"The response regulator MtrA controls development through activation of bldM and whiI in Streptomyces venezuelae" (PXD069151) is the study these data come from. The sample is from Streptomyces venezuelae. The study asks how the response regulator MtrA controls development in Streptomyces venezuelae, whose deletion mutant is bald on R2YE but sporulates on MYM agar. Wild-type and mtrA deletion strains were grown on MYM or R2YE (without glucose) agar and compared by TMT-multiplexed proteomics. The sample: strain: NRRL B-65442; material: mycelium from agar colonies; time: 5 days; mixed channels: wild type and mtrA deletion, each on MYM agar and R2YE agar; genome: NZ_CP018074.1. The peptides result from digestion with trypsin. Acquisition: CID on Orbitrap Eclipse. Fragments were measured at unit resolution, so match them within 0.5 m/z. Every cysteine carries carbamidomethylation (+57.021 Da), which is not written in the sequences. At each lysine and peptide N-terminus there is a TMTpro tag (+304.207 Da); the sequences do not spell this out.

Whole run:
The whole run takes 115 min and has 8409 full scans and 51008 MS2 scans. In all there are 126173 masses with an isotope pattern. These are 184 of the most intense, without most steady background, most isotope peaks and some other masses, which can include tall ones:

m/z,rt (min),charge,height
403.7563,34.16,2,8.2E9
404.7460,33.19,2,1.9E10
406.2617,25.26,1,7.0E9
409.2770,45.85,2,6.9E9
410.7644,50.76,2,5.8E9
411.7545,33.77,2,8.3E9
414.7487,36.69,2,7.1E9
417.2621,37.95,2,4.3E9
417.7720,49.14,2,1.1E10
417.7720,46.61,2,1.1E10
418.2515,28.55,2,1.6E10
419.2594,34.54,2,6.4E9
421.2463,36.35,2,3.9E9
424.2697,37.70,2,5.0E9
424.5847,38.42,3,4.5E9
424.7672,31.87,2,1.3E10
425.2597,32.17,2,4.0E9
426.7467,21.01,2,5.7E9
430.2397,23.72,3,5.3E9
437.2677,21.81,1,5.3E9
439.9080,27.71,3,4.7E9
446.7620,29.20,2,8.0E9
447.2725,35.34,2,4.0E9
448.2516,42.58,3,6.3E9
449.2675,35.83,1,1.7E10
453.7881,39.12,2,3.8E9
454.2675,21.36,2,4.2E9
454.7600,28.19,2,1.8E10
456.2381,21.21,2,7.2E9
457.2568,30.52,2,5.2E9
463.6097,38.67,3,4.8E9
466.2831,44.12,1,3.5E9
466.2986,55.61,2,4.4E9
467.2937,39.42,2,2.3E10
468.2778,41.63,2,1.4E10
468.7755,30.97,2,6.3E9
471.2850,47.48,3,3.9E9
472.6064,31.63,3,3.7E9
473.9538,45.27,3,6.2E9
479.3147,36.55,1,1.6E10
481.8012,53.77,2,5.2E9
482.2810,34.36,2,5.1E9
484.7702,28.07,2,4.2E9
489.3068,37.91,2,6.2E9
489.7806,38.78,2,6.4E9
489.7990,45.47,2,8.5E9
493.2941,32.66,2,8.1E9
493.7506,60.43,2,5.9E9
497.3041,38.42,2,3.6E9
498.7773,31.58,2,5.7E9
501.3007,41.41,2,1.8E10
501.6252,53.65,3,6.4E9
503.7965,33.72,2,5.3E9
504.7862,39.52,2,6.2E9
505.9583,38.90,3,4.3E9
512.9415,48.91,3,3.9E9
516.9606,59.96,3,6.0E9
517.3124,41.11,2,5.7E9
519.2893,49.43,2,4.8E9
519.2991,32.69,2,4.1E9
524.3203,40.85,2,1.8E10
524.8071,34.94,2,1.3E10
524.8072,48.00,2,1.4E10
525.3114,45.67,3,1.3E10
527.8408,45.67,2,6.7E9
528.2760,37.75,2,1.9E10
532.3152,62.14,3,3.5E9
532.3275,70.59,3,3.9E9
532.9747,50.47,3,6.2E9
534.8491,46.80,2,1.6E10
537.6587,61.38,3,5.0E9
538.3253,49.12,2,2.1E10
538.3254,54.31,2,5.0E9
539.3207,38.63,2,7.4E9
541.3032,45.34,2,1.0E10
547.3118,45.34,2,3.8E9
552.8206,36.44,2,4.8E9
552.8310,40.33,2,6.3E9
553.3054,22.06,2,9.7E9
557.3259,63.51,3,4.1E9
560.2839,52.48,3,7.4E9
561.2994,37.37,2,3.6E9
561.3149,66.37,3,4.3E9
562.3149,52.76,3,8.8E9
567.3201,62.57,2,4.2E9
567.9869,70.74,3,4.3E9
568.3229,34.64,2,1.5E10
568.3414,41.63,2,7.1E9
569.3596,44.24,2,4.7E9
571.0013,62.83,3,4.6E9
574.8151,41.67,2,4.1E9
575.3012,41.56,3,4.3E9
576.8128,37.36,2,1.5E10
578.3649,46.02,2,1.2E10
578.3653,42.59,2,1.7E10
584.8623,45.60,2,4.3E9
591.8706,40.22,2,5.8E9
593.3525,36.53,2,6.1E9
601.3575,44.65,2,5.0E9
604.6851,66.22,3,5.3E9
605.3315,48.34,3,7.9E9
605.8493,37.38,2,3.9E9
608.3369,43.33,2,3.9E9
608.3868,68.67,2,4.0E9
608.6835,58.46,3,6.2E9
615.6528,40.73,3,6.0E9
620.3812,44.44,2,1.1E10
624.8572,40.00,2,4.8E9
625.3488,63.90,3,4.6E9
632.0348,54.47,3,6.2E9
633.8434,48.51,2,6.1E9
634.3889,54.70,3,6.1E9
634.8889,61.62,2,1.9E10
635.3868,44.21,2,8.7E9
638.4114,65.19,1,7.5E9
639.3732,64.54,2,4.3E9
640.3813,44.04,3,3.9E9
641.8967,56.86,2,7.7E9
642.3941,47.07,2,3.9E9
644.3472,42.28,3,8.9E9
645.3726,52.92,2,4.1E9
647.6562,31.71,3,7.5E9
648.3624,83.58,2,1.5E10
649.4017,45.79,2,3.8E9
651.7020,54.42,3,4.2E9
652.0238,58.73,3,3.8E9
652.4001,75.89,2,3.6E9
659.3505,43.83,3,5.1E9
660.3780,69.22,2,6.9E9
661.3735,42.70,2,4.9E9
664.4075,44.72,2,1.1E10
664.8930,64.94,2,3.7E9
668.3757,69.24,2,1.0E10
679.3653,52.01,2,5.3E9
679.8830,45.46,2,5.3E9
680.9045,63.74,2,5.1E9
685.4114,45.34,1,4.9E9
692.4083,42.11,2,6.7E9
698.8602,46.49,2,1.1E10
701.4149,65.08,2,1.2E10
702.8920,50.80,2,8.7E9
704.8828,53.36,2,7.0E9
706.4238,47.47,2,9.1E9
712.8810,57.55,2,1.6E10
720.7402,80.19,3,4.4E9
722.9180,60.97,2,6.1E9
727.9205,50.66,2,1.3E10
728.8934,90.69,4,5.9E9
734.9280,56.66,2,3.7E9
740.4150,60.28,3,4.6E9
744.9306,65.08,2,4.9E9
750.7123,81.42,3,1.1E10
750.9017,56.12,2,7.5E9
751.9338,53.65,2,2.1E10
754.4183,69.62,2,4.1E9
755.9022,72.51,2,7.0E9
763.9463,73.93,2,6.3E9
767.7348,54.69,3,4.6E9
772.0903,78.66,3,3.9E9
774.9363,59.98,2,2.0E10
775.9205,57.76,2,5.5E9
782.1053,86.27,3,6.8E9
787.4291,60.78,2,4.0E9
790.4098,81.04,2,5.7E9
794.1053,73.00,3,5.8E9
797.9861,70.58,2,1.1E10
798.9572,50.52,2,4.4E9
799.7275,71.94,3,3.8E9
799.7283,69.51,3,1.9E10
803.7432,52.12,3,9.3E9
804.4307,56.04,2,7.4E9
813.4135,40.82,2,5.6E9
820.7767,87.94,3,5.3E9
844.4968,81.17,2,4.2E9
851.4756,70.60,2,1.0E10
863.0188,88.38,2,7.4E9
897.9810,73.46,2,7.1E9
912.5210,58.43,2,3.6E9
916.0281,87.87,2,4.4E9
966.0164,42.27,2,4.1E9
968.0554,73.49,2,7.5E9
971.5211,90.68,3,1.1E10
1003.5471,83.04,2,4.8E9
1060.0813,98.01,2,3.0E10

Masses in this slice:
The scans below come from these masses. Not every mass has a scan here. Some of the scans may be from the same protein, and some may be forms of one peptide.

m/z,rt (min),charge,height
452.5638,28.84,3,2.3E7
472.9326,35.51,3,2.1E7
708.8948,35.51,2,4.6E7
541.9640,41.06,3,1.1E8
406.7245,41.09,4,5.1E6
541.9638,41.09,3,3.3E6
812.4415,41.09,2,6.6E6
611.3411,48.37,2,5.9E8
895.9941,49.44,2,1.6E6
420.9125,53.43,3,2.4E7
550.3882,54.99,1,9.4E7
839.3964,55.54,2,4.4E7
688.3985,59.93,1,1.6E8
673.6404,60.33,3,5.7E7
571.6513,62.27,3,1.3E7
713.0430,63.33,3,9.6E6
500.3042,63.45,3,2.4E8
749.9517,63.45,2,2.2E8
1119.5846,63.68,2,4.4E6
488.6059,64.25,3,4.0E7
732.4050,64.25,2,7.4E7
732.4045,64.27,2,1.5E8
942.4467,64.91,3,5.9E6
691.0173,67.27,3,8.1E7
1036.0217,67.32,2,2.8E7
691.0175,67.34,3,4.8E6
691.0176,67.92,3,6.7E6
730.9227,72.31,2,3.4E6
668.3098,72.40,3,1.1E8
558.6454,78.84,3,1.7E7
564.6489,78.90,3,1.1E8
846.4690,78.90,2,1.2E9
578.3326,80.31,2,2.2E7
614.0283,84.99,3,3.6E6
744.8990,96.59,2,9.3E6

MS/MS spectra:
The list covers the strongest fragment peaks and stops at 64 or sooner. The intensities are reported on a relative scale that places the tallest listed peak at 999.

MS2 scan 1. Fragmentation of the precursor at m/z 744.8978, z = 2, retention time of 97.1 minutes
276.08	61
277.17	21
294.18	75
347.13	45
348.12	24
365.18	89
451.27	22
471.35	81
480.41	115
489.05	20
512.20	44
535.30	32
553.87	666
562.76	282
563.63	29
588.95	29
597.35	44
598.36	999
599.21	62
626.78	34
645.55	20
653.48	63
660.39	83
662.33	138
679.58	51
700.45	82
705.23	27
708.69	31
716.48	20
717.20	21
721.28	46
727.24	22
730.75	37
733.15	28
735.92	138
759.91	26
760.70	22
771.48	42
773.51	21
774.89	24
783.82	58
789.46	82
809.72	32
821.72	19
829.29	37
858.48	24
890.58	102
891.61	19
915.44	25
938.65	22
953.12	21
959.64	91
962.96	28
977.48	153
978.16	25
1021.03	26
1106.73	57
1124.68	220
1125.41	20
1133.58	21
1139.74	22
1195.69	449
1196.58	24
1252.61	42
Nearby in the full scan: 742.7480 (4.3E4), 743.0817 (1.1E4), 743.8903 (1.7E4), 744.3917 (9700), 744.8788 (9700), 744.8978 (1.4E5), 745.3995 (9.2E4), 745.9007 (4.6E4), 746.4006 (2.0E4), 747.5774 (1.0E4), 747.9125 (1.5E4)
Suggested sequence: ELLETSFAQF - 99%
From: Probable helicase HelY (DEJ46_31890, A0A5P2AY37)
Peaks accounted for: 294.18 (y2 +QF), 365.18 (y3 +A), 512.20 (y4 +F), 700.45 (y6 +TS), 829.29 (y7 +E), 660.39 (b3 +ELL), 789.46 (b4 +E), 890.58 (b5 +T), 977.48 (b6 +S), 1124.68 (b7 +F), 1195.69 (b8 +A), 276.08 (y2-H2O), 347.13 (y3-H2O), 771.48 (b4-H2O), 959.64 (b6-H2O), 1106.73 (b7-H2O), 735.92 (p-H2O^2), 891.61 (b5 isotope), 1196.58 (b8 isotope)

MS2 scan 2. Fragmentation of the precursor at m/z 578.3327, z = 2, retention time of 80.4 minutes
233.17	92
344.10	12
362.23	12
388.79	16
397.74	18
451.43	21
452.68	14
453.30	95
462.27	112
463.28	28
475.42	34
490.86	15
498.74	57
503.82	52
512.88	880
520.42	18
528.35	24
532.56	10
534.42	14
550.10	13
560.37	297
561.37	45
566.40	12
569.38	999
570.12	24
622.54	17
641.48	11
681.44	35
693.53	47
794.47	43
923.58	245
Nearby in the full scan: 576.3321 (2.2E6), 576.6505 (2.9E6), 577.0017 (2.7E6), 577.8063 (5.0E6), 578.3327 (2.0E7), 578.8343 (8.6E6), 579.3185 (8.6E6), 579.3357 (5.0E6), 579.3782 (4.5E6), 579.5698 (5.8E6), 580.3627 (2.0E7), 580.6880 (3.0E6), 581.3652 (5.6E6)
Suggested sequence: AVFATETL - 99%
From: Probable helicase HelY (DEJ46_31890, A0A5P2AY37)
Peaks accounted for: 233.17 (y2 +TL), 681.44 (y6), 475.42 (b2 +AV), 693.53 (b4 +FA), 794.47 (b5 +T), 923.58 (b6 +E), 569.38 (p-H2O^2)

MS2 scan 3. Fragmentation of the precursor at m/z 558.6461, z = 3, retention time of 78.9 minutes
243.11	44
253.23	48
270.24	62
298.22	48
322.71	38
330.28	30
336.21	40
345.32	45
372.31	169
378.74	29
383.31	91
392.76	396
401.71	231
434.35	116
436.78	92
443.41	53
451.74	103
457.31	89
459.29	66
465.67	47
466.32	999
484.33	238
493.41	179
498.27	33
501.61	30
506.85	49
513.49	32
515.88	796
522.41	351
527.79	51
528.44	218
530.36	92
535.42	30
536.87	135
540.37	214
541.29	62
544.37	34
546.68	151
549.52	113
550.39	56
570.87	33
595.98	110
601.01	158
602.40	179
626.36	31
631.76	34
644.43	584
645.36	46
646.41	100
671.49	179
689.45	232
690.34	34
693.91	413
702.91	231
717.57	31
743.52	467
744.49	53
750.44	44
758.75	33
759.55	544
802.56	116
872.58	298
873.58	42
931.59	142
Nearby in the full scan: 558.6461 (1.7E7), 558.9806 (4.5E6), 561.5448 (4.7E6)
Suggested sequence: no reliable match

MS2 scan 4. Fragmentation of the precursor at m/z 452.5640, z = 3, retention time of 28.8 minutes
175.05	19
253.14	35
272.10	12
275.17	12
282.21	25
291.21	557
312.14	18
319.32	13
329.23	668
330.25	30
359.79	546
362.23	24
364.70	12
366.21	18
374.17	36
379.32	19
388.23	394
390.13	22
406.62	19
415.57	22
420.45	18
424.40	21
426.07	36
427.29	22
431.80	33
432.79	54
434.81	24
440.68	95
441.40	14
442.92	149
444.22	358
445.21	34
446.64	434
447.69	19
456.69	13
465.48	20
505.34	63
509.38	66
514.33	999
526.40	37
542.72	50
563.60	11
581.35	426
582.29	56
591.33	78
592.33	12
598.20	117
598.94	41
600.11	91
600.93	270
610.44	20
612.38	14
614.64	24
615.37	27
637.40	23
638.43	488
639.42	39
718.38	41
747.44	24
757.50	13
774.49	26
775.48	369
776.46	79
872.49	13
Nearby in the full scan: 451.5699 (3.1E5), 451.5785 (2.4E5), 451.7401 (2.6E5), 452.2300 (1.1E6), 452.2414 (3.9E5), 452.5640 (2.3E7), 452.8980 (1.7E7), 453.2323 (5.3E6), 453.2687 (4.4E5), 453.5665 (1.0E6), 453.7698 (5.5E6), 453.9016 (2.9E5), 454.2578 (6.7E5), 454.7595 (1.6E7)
Suggested sequence: GFEHHDGPR - 99%
From: Probable helicase HelY (DEJ46_31890, A0A5P2AY37)
Peaks accounted for: 329.23 (y3 +GPR), 444.22 (y4 +D), 581.35 (y5 +H), 291.21 (y5^2), 718.38 (y6 +H), 359.79 (y6^2), 424.40 (y7^2 +E), 362.23 (b1 +G), 509.38 (b2 +F), 638.43 (b3 +E), 775.48 (b4 +H), 388.23 (b4^2), 514.33 (b6^2 +HD), 542.72 (b7^2 +G), 591.33 (b8^2 +P), 610.44 (a3), 446.64 (p-H2O^3), 445.21 (y4 isotope), 582.29 (y5 isotope), 639.42 (b3 isotope), 776.46 (b4 isotope)

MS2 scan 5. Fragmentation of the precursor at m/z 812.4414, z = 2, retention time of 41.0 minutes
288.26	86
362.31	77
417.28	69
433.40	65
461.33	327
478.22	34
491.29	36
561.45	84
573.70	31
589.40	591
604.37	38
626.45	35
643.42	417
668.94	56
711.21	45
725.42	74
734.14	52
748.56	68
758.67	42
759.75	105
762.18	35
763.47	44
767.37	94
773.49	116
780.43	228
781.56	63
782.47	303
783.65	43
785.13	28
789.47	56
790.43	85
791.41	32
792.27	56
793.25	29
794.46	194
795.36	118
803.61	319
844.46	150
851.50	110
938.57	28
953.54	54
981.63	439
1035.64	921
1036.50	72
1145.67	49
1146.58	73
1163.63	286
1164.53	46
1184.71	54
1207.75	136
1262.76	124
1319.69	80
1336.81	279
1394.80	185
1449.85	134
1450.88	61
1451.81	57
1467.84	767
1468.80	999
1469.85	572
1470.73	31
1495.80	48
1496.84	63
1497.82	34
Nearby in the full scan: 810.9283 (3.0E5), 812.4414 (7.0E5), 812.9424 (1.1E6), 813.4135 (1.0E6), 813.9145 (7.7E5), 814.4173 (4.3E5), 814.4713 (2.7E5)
Suggested sequence: GVQPSAHPEELR - 99%
From: Tat pathway signal sequence domain protein (DEJ46_08915, A0A5P2ALR2)
Peaks accounted for: 288.26 (y2 +LR), 417.28 (y3 +E), 643.42 (y5 +PE), 780.43 (y6 +H), 851.50 (y7 +A), 938.57 (y8 +S), 1035.64 (y9 +P), 1163.63 (y10 +Q), 1262.76 (y11 +V), 362.31 (b1 +G), 461.33 (b2 +V), 589.40 (b3 +Q), 773.49 (b5 +PS), 844.46 (b6 +A), 981.63 (b7 +H), 491.29 (b7^2), 1207.75 (b9 +PE), 604.37 (b9^2), 1336.81 (b10 +E), 668.94 (b10^2), 1449.85 (b11 +L), 725.42 (b11^2), 626.45 (y5-NH3), 763.47 (y6-NH3), 1145.67 (y10-H2O), 1146.58 (y10-NH3), 1319.69 (b10-NH3), 433.40 (a2), 561.45 (a3), 953.54 (a7), 803.61 (p-H2O^2), 781.56 (y6 isotope), 1036.50 (y9 isotope), 1164.53 (y10 isotope), 1450.88 (b11 isotope)

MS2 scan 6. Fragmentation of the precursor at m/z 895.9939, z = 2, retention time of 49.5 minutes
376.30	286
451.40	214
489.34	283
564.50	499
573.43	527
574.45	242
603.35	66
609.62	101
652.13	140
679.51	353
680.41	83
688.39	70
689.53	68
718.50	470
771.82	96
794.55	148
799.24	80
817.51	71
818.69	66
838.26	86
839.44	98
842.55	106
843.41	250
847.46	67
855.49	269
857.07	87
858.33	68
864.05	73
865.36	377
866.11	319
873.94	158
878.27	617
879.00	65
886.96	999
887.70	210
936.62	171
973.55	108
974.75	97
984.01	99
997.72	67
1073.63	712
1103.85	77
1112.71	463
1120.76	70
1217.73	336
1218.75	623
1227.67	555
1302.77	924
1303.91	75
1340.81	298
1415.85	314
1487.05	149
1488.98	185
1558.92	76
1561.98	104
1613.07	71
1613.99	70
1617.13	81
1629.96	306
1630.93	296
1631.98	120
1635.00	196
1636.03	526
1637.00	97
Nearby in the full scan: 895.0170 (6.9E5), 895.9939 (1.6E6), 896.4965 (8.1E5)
Suggested sequence: AINDHAADDIK - 99%
From: Malate dehydrogenase (mdh, A0A5P2BKS1)
Peaks accounted for: 451.40 (y1 +K), 564.50 (y2 +I), 679.51 (y3 +D), 794.55 (y4 +D), 936.62 (y6 +AA), 1073.63 (y7 +H), 1302.77 (y9 +ND), 652.13 (y9^2), 1415.85 (y10 +I), 376.30 (b1 +A), 489.34 (b2 +I), 603.35 (b3 +N), 718.50 (b4 +D), 855.49 (b5 +H), 997.72 (b7 +AA), 1112.71 (b8 +D), 1227.67 (b9 +D), 1340.81 (b10 +I), 847.46 (y5-H2O), 886.96 (p-H2O^2), 680.41 (y3 isotope), 1303.91 (y9 isotope)

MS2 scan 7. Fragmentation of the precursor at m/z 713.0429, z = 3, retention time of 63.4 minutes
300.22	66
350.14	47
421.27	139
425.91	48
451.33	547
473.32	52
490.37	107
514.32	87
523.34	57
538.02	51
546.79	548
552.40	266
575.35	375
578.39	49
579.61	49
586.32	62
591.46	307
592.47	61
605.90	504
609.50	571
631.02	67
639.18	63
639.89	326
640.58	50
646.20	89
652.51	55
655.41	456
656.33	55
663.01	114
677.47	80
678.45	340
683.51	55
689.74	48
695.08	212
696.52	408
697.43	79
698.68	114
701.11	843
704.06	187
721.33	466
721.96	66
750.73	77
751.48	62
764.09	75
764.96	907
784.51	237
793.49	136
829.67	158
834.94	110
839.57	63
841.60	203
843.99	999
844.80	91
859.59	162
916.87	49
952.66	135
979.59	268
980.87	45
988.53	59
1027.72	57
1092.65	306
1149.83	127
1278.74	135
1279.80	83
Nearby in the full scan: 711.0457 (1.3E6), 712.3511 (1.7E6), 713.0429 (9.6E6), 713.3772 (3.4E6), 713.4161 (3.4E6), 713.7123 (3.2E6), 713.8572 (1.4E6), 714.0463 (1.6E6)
Suggested sequence: SLTEDEIGEYSGTK - 99%
From: DNA 3'-5' helicase (DEJ46_17315, A0A5P2ASS3)
Peaks accounted for: 451.33 (y1 +K), 552.40 (y2 +T), 609.50 (y3 +G), 696.52 (y4 +S), 859.59 (y5 +Y), 988.53 (y6 +E), 523.34 (y7^2 +G), 979.59 (b6), 490.37 (b6^2), 1092.65 (b7 +I), 546.79 (b7^2), 575.35 (b8^2 +G), 1278.74 (b9 +E), 639.89 (b9^2), 721.33 (b10^2 +Y), 764.96 (b11^2 +S), 793.49 (b12^2 +G), 843.99 (b13^2 +T), 591.46 (y3-H2O), 678.45 (y4-H2O), 841.60 (y5-H2O), 1027.72 (y7-H2O), 514.32 (y7-H2O^2), 538.02 (b7-H2O^2), 631.02 (b9-H2O^2), 784.51 (b12-H2O^2), 834.94 (b13-H2O^2), 578.39 (a3), 697.43 (y4 isotope), 1279.80 (b9 isotope)

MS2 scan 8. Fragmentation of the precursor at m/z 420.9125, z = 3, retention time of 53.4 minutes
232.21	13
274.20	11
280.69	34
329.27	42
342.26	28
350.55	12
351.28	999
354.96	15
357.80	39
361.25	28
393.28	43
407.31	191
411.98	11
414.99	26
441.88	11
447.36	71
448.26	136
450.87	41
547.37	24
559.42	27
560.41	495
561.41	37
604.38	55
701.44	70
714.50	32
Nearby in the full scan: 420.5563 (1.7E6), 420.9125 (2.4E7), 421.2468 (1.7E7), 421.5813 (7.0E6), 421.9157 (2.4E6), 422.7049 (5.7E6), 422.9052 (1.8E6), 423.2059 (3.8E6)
Suggested sequence: AALPGVSEGR - 99%
From: Exopolyphosphatase (DEJ46_22360, A0A5P2AT89)
Peaks accounted for: 232.21 (y2 +GR), 361.25 (y3 +E), 448.26 (y4 +S), 547.37 (y5 +V), 604.38 (y6 +G), 701.44 (y7 +P), 351.28 (y7^2), 447.36 (b2 +AA), 560.41 (b3 +L), 714.50 (b5 +PG), 357.80 (b5^2), 407.31 (b6^2 +V), 450.87 (b7^2 +S), 342.26 (y7-H2O^2), 414.99 (p-H2O^3), 561.41 (b3 isotope)

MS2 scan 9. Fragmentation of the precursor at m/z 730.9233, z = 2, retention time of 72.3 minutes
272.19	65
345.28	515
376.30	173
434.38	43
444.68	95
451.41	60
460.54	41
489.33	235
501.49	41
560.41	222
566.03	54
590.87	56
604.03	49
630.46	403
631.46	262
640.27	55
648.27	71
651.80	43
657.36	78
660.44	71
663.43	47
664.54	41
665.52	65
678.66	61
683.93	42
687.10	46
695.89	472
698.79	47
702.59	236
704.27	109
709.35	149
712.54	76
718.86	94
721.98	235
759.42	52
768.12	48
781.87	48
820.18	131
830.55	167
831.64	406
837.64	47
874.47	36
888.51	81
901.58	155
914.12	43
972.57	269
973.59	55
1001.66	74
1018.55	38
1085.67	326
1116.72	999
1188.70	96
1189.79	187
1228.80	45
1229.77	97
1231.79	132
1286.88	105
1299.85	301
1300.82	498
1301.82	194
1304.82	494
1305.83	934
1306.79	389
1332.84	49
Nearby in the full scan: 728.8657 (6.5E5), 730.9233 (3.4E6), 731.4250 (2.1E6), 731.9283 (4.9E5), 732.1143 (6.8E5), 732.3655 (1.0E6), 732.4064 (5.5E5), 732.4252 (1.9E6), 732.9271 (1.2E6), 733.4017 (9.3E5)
Suggested sequence: ALAAAEGLDLGR - 99%
From: HAD-IB family hydrolase (DEJ49_20865, A0A5P2CN11)
Peaks accounted for: 345.28 (y3 +LGR), 630.46 (y6 +GLD), 759.42 (y7 +E), 830.55 (y8 +A), 901.58 (y9 +A), 451.41 (y9^2), 972.57 (y10 +A), 1085.67 (y11 +L), 376.30 (b1 +A), 489.33 (b2 +L), 560.41 (b3 +A), 631.46 (b4 +A), 702.59 (b5 +A), 831.64 (b6 +E), 888.51 (b7 +G), 1001.66 (b8 +L), 1116.72 (b9 +D), 1229.77 (b10 +L), 1286.88 (b11 +G), 721.98 (p-H2O^2), 973.59 (y10 isotope)

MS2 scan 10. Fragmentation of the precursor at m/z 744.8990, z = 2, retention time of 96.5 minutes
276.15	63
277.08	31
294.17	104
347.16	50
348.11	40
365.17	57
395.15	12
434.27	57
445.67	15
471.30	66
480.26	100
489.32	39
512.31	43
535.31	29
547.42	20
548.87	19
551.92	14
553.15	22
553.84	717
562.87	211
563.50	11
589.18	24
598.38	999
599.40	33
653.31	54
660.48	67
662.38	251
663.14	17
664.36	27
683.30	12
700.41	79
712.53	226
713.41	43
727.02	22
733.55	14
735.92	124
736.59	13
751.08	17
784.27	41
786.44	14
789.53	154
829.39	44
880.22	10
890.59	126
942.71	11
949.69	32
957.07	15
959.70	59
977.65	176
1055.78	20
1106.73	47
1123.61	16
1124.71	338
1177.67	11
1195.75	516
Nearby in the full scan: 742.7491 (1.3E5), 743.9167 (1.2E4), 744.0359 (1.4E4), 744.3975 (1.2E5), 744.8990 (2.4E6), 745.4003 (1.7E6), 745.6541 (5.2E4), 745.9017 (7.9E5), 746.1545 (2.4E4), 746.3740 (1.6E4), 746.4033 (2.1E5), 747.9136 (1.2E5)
The same precursor as scan 1. Shared peaks include that scan's b6, b7, b8, y2, y3, y4, y6 and y7.
Suggested sequence: ELLETSFAQF - 99%
From: Probable helicase HelY (DEJ46_31890, A0A5P2AY37)
Peaks accounted for: 294.17 (y2 +QF), 365.17 (y3 +A), 512.31 (y4 +F), 700.41 (y6 +TS), 829.39 (y7 +E), 434.27 (b1 +E), 547.42 (b2 +L), 660.48 (b3 +L), 789.53 (b4 +E), 890.59 (b5 +T), 977.65 (b6 +S), 1124.71 (b7 +F), 1195.75 (b8 +A), 276.15 (y2-H2O), 347.16 (y3-H2O), 959.70 (b6-H2O), 1106.73 (b7-H2O), 1177.67 (b8-H2O), 949.69 (a6), 735.92 (p-H2O^2)

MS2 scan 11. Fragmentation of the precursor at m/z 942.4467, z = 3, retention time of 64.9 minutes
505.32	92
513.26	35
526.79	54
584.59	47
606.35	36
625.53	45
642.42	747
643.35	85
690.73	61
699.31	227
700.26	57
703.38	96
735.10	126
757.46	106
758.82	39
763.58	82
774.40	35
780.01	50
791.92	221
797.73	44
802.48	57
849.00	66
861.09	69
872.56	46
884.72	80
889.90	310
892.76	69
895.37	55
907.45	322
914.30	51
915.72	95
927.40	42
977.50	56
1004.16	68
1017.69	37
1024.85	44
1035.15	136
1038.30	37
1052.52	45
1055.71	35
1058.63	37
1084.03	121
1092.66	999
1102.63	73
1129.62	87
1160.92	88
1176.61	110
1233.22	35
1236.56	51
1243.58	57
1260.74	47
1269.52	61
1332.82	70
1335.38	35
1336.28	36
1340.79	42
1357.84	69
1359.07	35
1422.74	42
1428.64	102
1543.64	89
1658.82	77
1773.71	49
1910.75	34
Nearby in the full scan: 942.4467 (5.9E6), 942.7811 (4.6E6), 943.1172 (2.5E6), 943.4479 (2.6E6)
Suggested sequence: AETPVLHDDDAGGNADADDPAIWR - 99%
From: Hydrolase (DEJ48_07265, A0A5P2BW16)
Peaks accounted for: 642.42 (y5), 757.46 (y6 +D), 872.56 (y7 +D), 1058.63 (y9 +DA), 1129.62 (y10 +A), 1243.58 (y11 +N), 1357.84 (y13 +GG), 1428.64 (y14 +A), 1543.64 (y15 +D), 1658.82 (y16 +D), 1773.71 (y17 +D), 1910.75 (y18 +H), 1160.92 (y22^2), 505.32 (b2 +AE), 606.35 (b3 +T), 703.38 (b4 +P), 802.48 (b5 +V), 915.72 (b6 +L), 1052.52 (b7 +H), 584.59 (b8^2 +D), 699.31 (b10^2 +DD), 735.10 (b11^2 +A), 791.92 (b13^2 +GG), 849.00 (b14^2 +N), 884.72 (b15^2 +A), 977.50 (b17^2 +DA), 1035.15 (b18^2 +D), 1092.66 (b19^2 +D), 1176.61 (b21^2 +PA), 1233.22 (b22^2 +I), 763.58 (b12^2 or y15-H2O^2), 643.35 (y5 isotope)

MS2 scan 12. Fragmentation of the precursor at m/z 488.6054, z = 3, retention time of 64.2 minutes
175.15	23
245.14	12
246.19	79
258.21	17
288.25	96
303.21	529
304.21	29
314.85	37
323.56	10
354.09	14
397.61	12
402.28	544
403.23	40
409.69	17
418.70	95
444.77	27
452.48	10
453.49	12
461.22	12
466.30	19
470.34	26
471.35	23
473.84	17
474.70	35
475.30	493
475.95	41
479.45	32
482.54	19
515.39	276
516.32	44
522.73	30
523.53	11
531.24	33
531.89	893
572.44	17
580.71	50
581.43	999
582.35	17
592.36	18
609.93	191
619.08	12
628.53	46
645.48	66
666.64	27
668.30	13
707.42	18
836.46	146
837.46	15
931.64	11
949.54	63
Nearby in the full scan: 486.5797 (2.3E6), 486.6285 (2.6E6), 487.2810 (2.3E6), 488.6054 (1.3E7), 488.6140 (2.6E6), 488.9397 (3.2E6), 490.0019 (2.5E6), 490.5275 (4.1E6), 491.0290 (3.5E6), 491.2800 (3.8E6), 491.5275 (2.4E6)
Suggested sequence: TDADELLVGAR - 99%
From: Large Ala/Glu-rich protein (DEJ46_12195, A0A5P2AU79)
Peaks accounted for: 175.15 (y1 +R), 246.19 (y2 +A), 303.21 (y3 +G), 402.28 (y4 +V), 515.39 (y5 +L), 628.53 (y6 +L), 314.85 (y6^2), 836.46 (b5), 418.70 (b5^2), 949.54 (b6 +L), 475.30 (b6^2), 531.89 (b7^2 +L), 581.43 (b8^2 +V), 609.93 (b9^2 +G), 645.48 (b10^2 +A), 522.73 (b7-H2O^2), 403.23 (y4 isotope), 516.32 (y5 isotope), 837.46 (b5 isotope)

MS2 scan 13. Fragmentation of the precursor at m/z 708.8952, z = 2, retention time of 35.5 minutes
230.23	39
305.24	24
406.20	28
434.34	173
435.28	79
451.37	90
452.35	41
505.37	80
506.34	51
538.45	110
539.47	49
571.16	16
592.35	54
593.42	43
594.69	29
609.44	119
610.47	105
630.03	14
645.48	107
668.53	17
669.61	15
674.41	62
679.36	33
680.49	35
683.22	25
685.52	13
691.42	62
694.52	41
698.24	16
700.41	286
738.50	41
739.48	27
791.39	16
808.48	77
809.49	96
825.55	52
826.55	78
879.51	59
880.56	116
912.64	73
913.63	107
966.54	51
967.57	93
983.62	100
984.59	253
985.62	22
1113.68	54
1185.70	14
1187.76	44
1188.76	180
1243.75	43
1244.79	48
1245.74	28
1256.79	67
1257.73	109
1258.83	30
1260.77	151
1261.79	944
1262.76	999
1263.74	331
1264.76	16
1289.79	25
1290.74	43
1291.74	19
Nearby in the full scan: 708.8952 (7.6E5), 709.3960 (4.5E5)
Suggested sequence: EASSEASK - 99%
From: Large Ala/Glu-rich protein (DEJ46_12195, A0A5P2AU79)
Peaks accounted for: 451.37 (y1 +K), 538.45 (y2 +S), 609.44 (y3 +A), 738.50 (y4 +E), 825.55 (y5 +S), 912.64 (y6 +S), 983.62 (y7 +A), 434.34 (b1 +E), 505.37 (b2 +A), 592.35 (b3 +S), 679.36 (b4 +S), 879.51 (b6 +EA), 539.47 (y2 isotope)

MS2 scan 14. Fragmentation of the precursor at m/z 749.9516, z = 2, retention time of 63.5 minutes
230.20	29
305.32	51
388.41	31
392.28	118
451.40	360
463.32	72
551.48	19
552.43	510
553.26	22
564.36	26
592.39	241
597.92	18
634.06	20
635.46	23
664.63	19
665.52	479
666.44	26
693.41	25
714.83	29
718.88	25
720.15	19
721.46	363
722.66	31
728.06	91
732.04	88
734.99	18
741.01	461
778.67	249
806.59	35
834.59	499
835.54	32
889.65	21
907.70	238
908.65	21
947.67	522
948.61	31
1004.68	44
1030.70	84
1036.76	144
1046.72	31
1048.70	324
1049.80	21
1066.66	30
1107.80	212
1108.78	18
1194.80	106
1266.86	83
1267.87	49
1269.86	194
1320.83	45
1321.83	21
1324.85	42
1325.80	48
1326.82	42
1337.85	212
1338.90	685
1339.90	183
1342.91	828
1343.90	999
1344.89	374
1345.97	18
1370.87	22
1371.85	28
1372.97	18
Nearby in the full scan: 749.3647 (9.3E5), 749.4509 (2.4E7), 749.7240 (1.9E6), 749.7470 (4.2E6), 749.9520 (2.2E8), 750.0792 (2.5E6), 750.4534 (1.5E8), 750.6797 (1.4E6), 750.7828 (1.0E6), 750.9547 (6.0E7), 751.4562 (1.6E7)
Suggested sequence: SAEEILTK - 99%
From: Large Ala/Glu-rich protein (DEJ46_12195, A0A5P2AU79)
Peaks accounted for: 451.40 (y1 +K), 552.43 (y2 +T), 665.52 (y3 +L), 778.67 (y4 +I), 907.70 (y5 +E), 1036.76 (y6 +E), 1107.80 (y7 +A), 392.28 (b1 +S), 463.32 (b2 +A), 592.39 (b3 +E), 721.46 (b4 +E), 834.59 (b5 +I), 947.67 (b6 +L), 1048.70 (b7 +T), 889.65 (y5-H2O), 1030.70 (b7-H2O), 564.36 (a3), 693.41 (a4), 806.59 (a5), 741.01 (p-H2O^2), 553.26 (y2 isotope), 666.44 (y3 isotope), 722.66 (b4 isotope), 835.54 (b5 isotope), 908.65 (y5 isotope), 948.61 (b6 isotope), 1049.80 (b7 isotope), 1108.78 (y7 isotope)

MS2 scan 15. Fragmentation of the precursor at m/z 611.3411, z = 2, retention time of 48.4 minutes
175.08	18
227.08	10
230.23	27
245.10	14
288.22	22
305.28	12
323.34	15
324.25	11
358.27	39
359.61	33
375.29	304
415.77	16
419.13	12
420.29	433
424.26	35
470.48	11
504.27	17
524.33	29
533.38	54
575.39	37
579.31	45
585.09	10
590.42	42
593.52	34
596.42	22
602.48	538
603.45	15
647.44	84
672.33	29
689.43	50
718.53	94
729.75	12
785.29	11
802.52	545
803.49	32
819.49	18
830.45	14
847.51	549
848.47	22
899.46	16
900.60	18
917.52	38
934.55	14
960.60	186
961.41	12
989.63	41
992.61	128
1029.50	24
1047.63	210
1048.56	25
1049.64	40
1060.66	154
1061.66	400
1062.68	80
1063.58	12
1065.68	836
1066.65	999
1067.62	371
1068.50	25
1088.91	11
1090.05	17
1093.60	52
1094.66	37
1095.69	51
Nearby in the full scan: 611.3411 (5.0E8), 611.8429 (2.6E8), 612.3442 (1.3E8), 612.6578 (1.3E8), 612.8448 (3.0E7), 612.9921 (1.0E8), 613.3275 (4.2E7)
Suggested sequence: DINAEISR - 99%
From: Large Ala/Glu-rich protein (DEJ46_12195, A0A5P2AU79)
Peaks accounted for: 375.29 (y3 +ISR), 575.39 (y5 +AE), 288.22 (y5^2), 689.43 (y6 +N), 802.52 (y7 +I), 420.29 (b1 +D), 533.38 (b2 +I), 647.44 (b3 +N), 718.53 (b4 +A), 847.51 (b5 +E), 960.60 (b6 +I), 1047.63 (b7 +S), 358.27 (y3-NH3), 672.33 (y6-NH3), 602.48 (p-H2O^2), 803.49 (y7 isotope), 848.47 (b5 isotope), 961.41 (b6 isotope), 1048.56 (b7 isotope)

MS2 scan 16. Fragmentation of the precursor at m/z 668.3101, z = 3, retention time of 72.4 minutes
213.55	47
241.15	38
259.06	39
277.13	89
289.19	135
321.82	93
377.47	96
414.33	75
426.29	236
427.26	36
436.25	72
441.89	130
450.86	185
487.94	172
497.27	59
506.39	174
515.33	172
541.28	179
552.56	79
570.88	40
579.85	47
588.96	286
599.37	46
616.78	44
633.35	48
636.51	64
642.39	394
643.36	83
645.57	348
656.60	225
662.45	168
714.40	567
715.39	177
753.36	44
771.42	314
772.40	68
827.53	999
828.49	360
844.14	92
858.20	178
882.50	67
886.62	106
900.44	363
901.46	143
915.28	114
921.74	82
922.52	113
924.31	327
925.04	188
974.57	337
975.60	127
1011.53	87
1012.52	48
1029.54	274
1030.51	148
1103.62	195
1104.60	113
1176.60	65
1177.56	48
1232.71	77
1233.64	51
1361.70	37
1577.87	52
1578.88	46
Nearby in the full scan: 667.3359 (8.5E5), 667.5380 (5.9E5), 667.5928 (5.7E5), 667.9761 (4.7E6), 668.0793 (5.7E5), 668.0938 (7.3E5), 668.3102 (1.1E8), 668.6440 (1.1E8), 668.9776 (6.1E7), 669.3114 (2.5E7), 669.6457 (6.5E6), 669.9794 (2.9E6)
Suggested sequence: MYDLFEEETDHGGR - 99%
From: Probable helicase HelY (DEJ46_31890, A0A5P2AY37)
Peaks accounted for: 289.19 (y3 +GGR), 426.29 (y4 +H), 541.28 (y5 +D), 642.39 (y6 +T), 321.82 (y6^2), 771.42 (y7 +E), 900.44 (y8 +E), 450.86 (y8^2), 1029.54 (y9 +E), 515.33 (y9^2), 1176.60 (y10 +F), 588.96 (y10^2), 645.57 (y11^2 +L), 436.25 (b1 +M), 599.37 (b2 +Y), 714.40 (b3 +D), 827.53 (b4 +L), 414.33 (b4^2), 974.57 (b5 +F), 487.94 (b5^2), 1103.62 (b6 +E), 1232.71 (b7 +E), 616.78 (b7^2), 1361.70 (b8 +E), 1577.87 (b10 +TD), 858.20 (b11^2 +H), 886.62 (b12^2 +G), 915.28 (b13^2 +G), 753.36 (y7-H2O), 377.47 (y7-H2O^2), 882.50 (y8-H2O), 441.89 (y8-H2O^2), 1011.53 (y9-H2O), 506.39 (y9-H2O^2), 579.85 (y10-H2O^2), 636.51 (y11-H2O^2), 662.45 (p-H2O^3), 427.26 (y4 isotope), 643.36 (y6 isotope), 715.39 (b3 isotope), 772.40 (y7 isotope), 828.49 (b4 isotope), 901.46 (y8 isotope), 975.60 (b5 isotope), 1012.52 (y9-H2O isotope), 1030.51 (y9 isotope), 1104.60 (b6 isotope), 1177.56 (y10 isotope), 1233.64 (b7 isotope), 1578.88 (b10 isotope)

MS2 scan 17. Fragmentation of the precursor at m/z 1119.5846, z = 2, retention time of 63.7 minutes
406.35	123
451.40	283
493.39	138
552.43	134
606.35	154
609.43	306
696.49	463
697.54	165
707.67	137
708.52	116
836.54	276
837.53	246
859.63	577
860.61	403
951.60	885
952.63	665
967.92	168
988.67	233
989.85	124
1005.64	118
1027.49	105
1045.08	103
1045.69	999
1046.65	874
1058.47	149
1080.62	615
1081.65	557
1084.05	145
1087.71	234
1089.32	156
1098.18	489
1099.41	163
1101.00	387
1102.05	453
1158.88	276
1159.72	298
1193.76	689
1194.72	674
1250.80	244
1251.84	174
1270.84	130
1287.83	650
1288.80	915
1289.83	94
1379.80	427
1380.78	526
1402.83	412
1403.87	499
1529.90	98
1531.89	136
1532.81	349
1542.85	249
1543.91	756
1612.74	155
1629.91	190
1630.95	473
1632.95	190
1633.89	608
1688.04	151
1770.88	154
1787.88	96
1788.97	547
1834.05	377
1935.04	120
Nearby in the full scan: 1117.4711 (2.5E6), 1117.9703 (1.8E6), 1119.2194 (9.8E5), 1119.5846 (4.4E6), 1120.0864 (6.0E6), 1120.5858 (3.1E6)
Relative to scan 7, the neutral mass is about 101.05 Da heavier. The peaks in common include scan 7's y1, y2, y3, y4, y5 and y6. Shifted by that mass: scan 7's b6 to 1080.62 (b7 here), b7 to 1193.76 (b8 here), b9 to 1379.80 (b10 here).
Suggested sequence: TSLTEDEIGEYSGTK - 99%
From: DNA 3'-5' helicase (DEJ46_17315, A0A5P2ASS3)
Peaks accounted for: 451.40 (y1 +K), 552.43 (y2 +T), 609.43 (y3 +G), 696.49 (y4 +S), 859.63 (y5 +Y), 988.67 (y6 +E), 1045.69 (y7 +G), 1158.88 (y8 +I), 1287.83 (y9 +E), 1402.83 (y10 +D), 1531.89 (y11 +E), 1632.95 (y12 +T), 406.35 (b1 +T), 493.39 (b2 +S), 606.35 (b3 +L), 707.67 (b4 +T), 836.54 (b5 +E), 951.60 (b6 +D), 1080.62 (b7 +E), 1193.76 (b8 +I), 1250.80 (b9 +G), 1379.80 (b10 +E), 1542.85 (b11 +Y), 1629.91 (b12 +S), 1787.88 (b14 +GT), 1270.84 (y9-NH3), 697.54 (y4 isotope), 860.61 (y5 isotope), 952.63 (b6 isotope), 989.85 (y6 isotope), 1251.84 (b9 isotope)

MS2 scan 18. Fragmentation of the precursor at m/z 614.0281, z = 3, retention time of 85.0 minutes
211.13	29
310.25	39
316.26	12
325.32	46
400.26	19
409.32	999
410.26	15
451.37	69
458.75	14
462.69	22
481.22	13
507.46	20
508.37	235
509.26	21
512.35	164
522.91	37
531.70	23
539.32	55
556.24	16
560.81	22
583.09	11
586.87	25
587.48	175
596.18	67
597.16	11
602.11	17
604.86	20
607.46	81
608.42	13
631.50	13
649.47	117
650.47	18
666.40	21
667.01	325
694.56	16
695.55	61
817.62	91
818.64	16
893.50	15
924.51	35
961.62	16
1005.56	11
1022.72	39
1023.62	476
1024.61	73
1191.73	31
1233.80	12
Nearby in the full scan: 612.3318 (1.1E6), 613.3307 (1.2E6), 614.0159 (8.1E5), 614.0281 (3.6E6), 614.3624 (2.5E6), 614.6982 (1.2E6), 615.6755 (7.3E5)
Suggested sequence: EVDFEVPIVGK - 99%
From: Fe-S oxidoreductase (DEJ46_20870, A0A5P2ASJ0)
Peaks accounted for: 451.37 (y1 +K), 508.37 (y2 +G), 607.46 (y3 +V), 817.62 (y5 +PI), 409.32 (y5^2), 924.51 (b5), 462.69 (b5^2), 1023.62 (b6 +V), 512.35 (b6^2), 560.81 (b7^2 +P), 667.01 (b9^2 +IV), 509.26 (y2 isotope), 608.42 (y3 isotope), 818.64 (y5 isotope), 1024.61 (b6 isotope)

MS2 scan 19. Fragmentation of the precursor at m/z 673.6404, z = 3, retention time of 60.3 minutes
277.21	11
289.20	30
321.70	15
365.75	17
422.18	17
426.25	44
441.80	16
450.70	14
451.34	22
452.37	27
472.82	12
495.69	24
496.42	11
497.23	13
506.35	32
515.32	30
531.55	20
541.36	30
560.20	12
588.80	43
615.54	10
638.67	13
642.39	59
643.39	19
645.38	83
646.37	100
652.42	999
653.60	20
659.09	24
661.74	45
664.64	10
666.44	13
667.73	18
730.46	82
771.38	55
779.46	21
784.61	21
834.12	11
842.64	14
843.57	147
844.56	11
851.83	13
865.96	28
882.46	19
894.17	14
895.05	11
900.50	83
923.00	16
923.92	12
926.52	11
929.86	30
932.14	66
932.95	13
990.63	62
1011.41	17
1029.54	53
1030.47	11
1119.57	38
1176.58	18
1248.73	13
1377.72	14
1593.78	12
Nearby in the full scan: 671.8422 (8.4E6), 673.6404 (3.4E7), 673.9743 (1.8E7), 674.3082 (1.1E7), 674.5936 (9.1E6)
Relative to scan 16, this peptide measures about 15.99 Da heavier. Shared peaks include that scan's y6, y7, y8, y9, y9^2, y10, y10^2 and y11^2. Moved by the same mass: that scan's b1 to 452.37, b3 to 730.46, b4 to 843.57, b5 to 990.63, b6 to 1119.57.
Suggested sequence: M[+15.9949]YDLFEEETDHGGR - 99%
From: Probable helicase HelY (DEJ46_31890, A0A5P2AY37)
Peaks accounted for: 289.20 (y3 +GGR), 426.25 (y4 +H), 541.36 (y5 +D), 642.39 (y6 +T), 771.38 (y7 +E), 900.50 (y8 +E), 1029.54 (y9 +E), 515.32 (y9^2), 1176.58 (y10 +F), 588.80 (y10^2), 645.38 (y11^2 +L), 784.61 (y13^2 +YD), 452.37 (b1 +M[+15.9949]), 730.46 (b3 +YD), 843.57 (b4 +L), 990.63 (b5 +F), 1119.57 (b6 +E), 1248.73 (b7 +E), 1377.72 (b8 +E), 1593.78 (b10 +TD), 865.96 (b11^2 +H), 506.35 (y9-H2O^2), 643.39 (y6 isotope), 844.56 (b4 isotope), 1030.47 (y9 isotope)

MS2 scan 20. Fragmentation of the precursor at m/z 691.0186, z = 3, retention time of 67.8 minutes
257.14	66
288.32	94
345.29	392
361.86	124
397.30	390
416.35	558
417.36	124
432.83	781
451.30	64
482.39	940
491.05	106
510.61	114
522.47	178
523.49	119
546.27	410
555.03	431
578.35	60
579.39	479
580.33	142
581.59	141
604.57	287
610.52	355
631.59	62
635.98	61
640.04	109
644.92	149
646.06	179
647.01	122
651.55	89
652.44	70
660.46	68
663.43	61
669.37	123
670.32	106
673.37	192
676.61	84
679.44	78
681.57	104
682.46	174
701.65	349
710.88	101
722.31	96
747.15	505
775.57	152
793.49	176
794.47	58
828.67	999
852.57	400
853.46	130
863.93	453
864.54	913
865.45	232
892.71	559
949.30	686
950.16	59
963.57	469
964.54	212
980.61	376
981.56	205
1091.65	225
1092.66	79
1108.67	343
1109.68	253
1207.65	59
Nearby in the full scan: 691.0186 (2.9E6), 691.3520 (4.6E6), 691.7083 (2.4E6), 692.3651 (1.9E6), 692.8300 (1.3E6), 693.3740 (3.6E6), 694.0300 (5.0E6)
Suggested sequence: AGCEAAVQQCLYAGLR - 99%
From: a variant or close relative of Probable helicase HelY (DEJ46_31890, A0A5P2AY37)
Peaks accounted for: 288.32 (y2 +LR), 345.29 (y3 +G), 416.35 (y4 +A), 579.39 (y5 +Y), 852.57 (y7 +CL), 980.61 (y8 +Q), 491.05 (y8^2), 1108.67 (y9 +Q), 555.03 (y9^2), 1207.65 (y10 +V), 604.57 (y10^2), 640.04 (y11^2 +A), 722.31 (b4), 361.86 (b4^2), 793.49 (b5 +A), 864.54 (b6 +A), 963.57 (b7 +V), 1091.65 (b8 +Q), 546.27 (b8^2), 610.52 (b9^2 +Q), 747.15 (b11^2 +CL), 828.67 (b12^2 +Y), 863.93 (b13^2 +A), 892.71 (b14^2 +G), 949.30 (b15^2 +L), 681.57 (b10-H2O^2), 417.36 (y4 isotope), 580.33 (y5 isotope), 794.47 (b5 isotope), 853.46 (y7 isotope), 865.45 (b6 isotope), 964.54 (b7 isotope), 981.56 (y8 isotope), 1092.66 (b8 isotope), 1109.68 (y9 isotope)

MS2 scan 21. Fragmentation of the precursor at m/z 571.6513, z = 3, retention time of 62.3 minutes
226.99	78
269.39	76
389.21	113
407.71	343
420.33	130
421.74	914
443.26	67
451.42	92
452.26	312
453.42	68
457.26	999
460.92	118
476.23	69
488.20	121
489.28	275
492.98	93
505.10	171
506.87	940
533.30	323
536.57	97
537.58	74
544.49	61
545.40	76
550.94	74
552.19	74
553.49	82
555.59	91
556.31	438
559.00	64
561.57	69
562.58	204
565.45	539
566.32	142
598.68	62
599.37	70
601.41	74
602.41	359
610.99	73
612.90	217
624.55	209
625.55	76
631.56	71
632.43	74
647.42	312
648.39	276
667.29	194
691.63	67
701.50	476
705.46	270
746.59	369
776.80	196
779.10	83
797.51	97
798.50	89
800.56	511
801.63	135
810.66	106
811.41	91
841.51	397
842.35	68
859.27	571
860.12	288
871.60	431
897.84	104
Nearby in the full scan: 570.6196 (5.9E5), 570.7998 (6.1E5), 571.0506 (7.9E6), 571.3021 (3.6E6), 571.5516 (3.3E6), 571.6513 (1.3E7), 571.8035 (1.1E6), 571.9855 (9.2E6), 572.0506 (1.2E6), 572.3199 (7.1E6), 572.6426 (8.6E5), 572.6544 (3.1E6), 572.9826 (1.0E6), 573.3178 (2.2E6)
Suggested sequence: DVEGHAVVLWQR - 99%
From: Probable helicase HelY (DEJ46_31890, A0A5P2AY37)
Peaks accounted for: 489.28 (y3 +WQR), 602.41 (y4 +L), 701.50 (y5 +V), 800.56 (y6 +V), 871.60 (y7 +A), 505.10 (y8^2 +H), 533.30 (y9^2 +G), 647.42 (y11^2 +VE), 420.33 (b1 +D), 705.46 (b4 +VEG), 421.74 (b5^2 +H), 457.26 (b6^2 +A), 506.87 (b7^2 +V), 556.31 (b8^2 +V), 612.90 (b9^2 +L), 801.63 (y6 isotope)

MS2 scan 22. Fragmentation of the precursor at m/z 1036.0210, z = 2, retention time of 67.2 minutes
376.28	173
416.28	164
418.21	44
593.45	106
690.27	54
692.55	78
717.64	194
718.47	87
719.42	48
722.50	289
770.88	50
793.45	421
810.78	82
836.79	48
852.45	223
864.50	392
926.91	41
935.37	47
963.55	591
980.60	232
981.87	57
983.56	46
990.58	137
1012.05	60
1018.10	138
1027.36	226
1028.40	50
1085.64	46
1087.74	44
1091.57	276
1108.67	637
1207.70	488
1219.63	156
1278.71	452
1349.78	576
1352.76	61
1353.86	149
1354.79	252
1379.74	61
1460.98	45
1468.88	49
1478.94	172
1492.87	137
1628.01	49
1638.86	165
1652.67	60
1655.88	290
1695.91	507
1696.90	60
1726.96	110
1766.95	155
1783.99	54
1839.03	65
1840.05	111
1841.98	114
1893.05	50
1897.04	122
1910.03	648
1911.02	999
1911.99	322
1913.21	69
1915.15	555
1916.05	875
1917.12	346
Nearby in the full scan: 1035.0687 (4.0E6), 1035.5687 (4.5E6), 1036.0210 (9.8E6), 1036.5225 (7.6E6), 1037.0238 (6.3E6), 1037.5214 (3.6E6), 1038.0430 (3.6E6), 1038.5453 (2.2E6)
Same neutral mass as scan 20, in a different charge state. Recurring here: that scan's b5, b6, b7, y4, y7, y8, y9 and y10.
Suggested sequence: AGCEAAVQQCLYAGLR - 99%
From: a variant or close relative of Probable helicase HelY (DEJ46_31890, A0A5P2AY37)
Peaks accounted for: 416.28 (y4), 692.55 (y6 +LY), 852.45 (y7 +C), 980.60 (y8 +Q), 1108.67 (y9 +Q), 1207.70 (y10 +V), 1278.71 (y11 +A), 1349.78 (y12 +A), 1478.94 (y13 +E), 1638.86 (y14 +C), 1695.91 (y15 +G), 376.28 (b1 +A), 593.45 (b3 +GC), 722.50 (b4 +E), 793.45 (b5 +A), 864.50 (b6 +A), 963.55 (b7 +V), 1219.63 (b9 +QQ), 1379.74 (b10 +C), 1492.87 (b11 +L), 1655.88 (b12 +Y), 1726.96 (b13 +A), 1783.99 (b14 +G), 1897.04 (b15 +L), 1766.95 (b14-NH3), 1628.01 (a12), 1091.57 (b8 or y9-NH3), 1027.36 (p-H2O^2), 1696.90 (y15 isotope)

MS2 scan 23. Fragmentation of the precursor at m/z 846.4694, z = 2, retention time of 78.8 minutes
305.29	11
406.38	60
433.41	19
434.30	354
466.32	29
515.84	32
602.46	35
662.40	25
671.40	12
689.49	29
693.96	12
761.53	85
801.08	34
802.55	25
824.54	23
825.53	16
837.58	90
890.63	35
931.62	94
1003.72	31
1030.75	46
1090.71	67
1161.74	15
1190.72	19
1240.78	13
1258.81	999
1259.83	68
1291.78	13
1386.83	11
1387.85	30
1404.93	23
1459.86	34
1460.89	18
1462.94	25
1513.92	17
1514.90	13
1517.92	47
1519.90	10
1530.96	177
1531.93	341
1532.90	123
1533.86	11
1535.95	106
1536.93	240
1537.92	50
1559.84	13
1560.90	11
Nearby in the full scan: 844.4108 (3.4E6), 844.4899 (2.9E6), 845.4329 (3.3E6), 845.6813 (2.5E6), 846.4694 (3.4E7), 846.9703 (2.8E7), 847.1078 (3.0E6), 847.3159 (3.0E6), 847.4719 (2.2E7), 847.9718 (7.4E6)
Suggested sequence: EPASLEVCTLLR - 99%
From: Hypoxanthine phosphoribosyltransferase (hpt, A0A5P2BXM7)
Peaks accounted for: 662.40 (y5), 761.53 (y6 +V), 890.63 (y7 +E), 1003.72 (y8 +L), 1090.71 (y9 +S), 1258.81 (y11 +PA), 434.30 (b1 +E), 602.46 (b3 +PA), 689.49 (b4 +S), 802.55 (b5 +L), 931.62 (b6 +E), 1030.75 (b7 +V), 1190.72 (b8 +C), 1291.78 (b9 +T), 1404.93 (b10 +L), 1517.92 (b11 +L), 1240.78 (y11-H2O), 1386.83 (b10-H2O), 1387.85 (b10-NH3), 406.38 (a1), 837.58 (p-H2O^2), 1259.83 (y11 isotope)

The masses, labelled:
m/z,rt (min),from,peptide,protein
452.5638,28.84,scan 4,GFEHHDGPR,Probable helicase HelY (A0A5P2AY37)
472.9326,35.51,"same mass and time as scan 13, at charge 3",EASSEASK,Large Ala/Glu-rich protein (A0A5P2AU79)
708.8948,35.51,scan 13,EASSEASK,Large Ala/Glu-rich protein (A0A5P2AU79)
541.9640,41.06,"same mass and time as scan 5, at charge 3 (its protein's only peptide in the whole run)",GVQPSAHPEELR,Tat pathway signal sequence domain protein (A0A5P2ALR2) (rests on one peptide)
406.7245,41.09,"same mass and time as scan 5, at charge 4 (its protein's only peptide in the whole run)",GVQPSAHPEELR,Tat pathway signal sequence domain protein (A0A5P2ALR2) (rests on one peptide)
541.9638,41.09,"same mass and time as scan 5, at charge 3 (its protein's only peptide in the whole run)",GVQPSAHPEELR,Tat pathway signal sequence domain protein (A0A5P2ALR2) (rests on one peptide)
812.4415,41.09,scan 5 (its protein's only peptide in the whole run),GVQPSAHPEELR,Tat pathway signal sequence domain protein (A0A5P2ALR2) (rests on one peptide)
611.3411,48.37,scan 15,DINAEISR,Large Ala/Glu-rich protein (A0A5P2AU79)
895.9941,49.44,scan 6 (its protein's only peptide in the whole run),AINDHAADDIK,mdh (rests on one peptide)
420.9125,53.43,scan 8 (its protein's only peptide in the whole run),AALPGVSEGR,Exopolyphosphatase (A0A5P2AT89) (rests on one peptide)
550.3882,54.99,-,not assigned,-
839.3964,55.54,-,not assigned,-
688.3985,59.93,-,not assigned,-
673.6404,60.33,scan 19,M[+15.9949]YDLFEEETDHGGR,Probable helicase HelY (A0A5P2AY37)
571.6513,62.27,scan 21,DVEGHAVVLWQR,Probable helicase HelY (A0A5P2AY37)
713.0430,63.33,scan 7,SLTEDEIGEYSGTK,DNA 3'-5' helicase (A0A5P2ASS3)
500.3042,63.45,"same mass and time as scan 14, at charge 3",SAEEILTK,Large Ala/Glu-rich protein (A0A5P2AU79)
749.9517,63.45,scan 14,SAEEILTK,Large Ala/Glu-rich protein (A0A5P2AU79)
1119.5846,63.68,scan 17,TSLTEDEIGEYSGTK,DNA 3'-5' helicase (A0A5P2ASS3)
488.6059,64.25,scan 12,TDADELLVGAR,Large Ala/Glu-rich protein (A0A5P2AU79)
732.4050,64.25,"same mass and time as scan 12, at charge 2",TDADELLVGAR,Large Ala/Glu-rich protein (A0A5P2AU79)
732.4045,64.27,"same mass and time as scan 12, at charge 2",TDADELLVGAR,Large Ala/Glu-rich protein (A0A5P2AU79)
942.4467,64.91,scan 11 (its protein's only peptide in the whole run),AETPVLHDDDAGGNADADDPAIWR,Hydrolase (A0A5P2BW16) (rests on one peptide)
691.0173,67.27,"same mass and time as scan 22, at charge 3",AGCEAAVQQCLYAGLR,a variant or close relative of Probable helicase HelY (A0A5P2AY37)
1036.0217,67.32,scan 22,AGCEAAVQQCLYAGLR,a variant or close relative of Probable helicase HelY (A0A5P2AY37)
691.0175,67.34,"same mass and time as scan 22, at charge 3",AGCEAAVQQCLYAGLR,a variant or close relative of Probable helicase HelY (A0A5P2AY37)
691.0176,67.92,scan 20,AGCEAAVQQCLYAGLR,a variant or close relative of Probable helicase HelY (A0A5P2AY37)
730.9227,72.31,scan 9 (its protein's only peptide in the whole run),ALAAAEGLDLGR,HAD-IB family hydrolase (A0A5P2CN11) (rests on one peptide)
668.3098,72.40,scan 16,MYDLFEEETDHGGR,Probable helicase HelY (A0A5P2AY37)
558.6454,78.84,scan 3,not assigned,-
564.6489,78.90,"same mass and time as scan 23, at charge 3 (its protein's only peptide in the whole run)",EPASLEVCTLLR,hpt (rests on one peptide)
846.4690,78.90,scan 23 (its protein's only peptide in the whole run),EPASLEVCTLLR,hpt (rests on one peptide)
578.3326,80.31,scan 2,AVFATETL,Probable helicase HelY (A0A5P2AY37)
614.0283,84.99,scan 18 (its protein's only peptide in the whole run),EVDFEVPIVGK,Fe-S oxidoreductase (A0A5P2ASJ0) (rests on one peptide)
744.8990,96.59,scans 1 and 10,ELLETSFAQF,Probable helicase HelY (A0A5P2AY37)

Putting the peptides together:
- Scans 1, 2, 4, 10, 16, 19, 20, 21 and 22: 6 peptides of Probable helicase HelY (DEJ46_31890, A0A5P2AY37) or of its close relatives.
- Scans 7 and 17: 2 peptides of DNA 3'-5' helicase (DEJ46_17315, A0A5P2ASS3). These scans cover residues 244-258 of its 546 residues.
- Scans 12, 13, 14 and 15: 4 peptides of Large Ala/Glu-rich protein (DEJ46_12195, A0A5P2AU79). These scans cover residues 372-379, 1212-1222, 1289-1296 and 1361-1368 of its 1407 residues.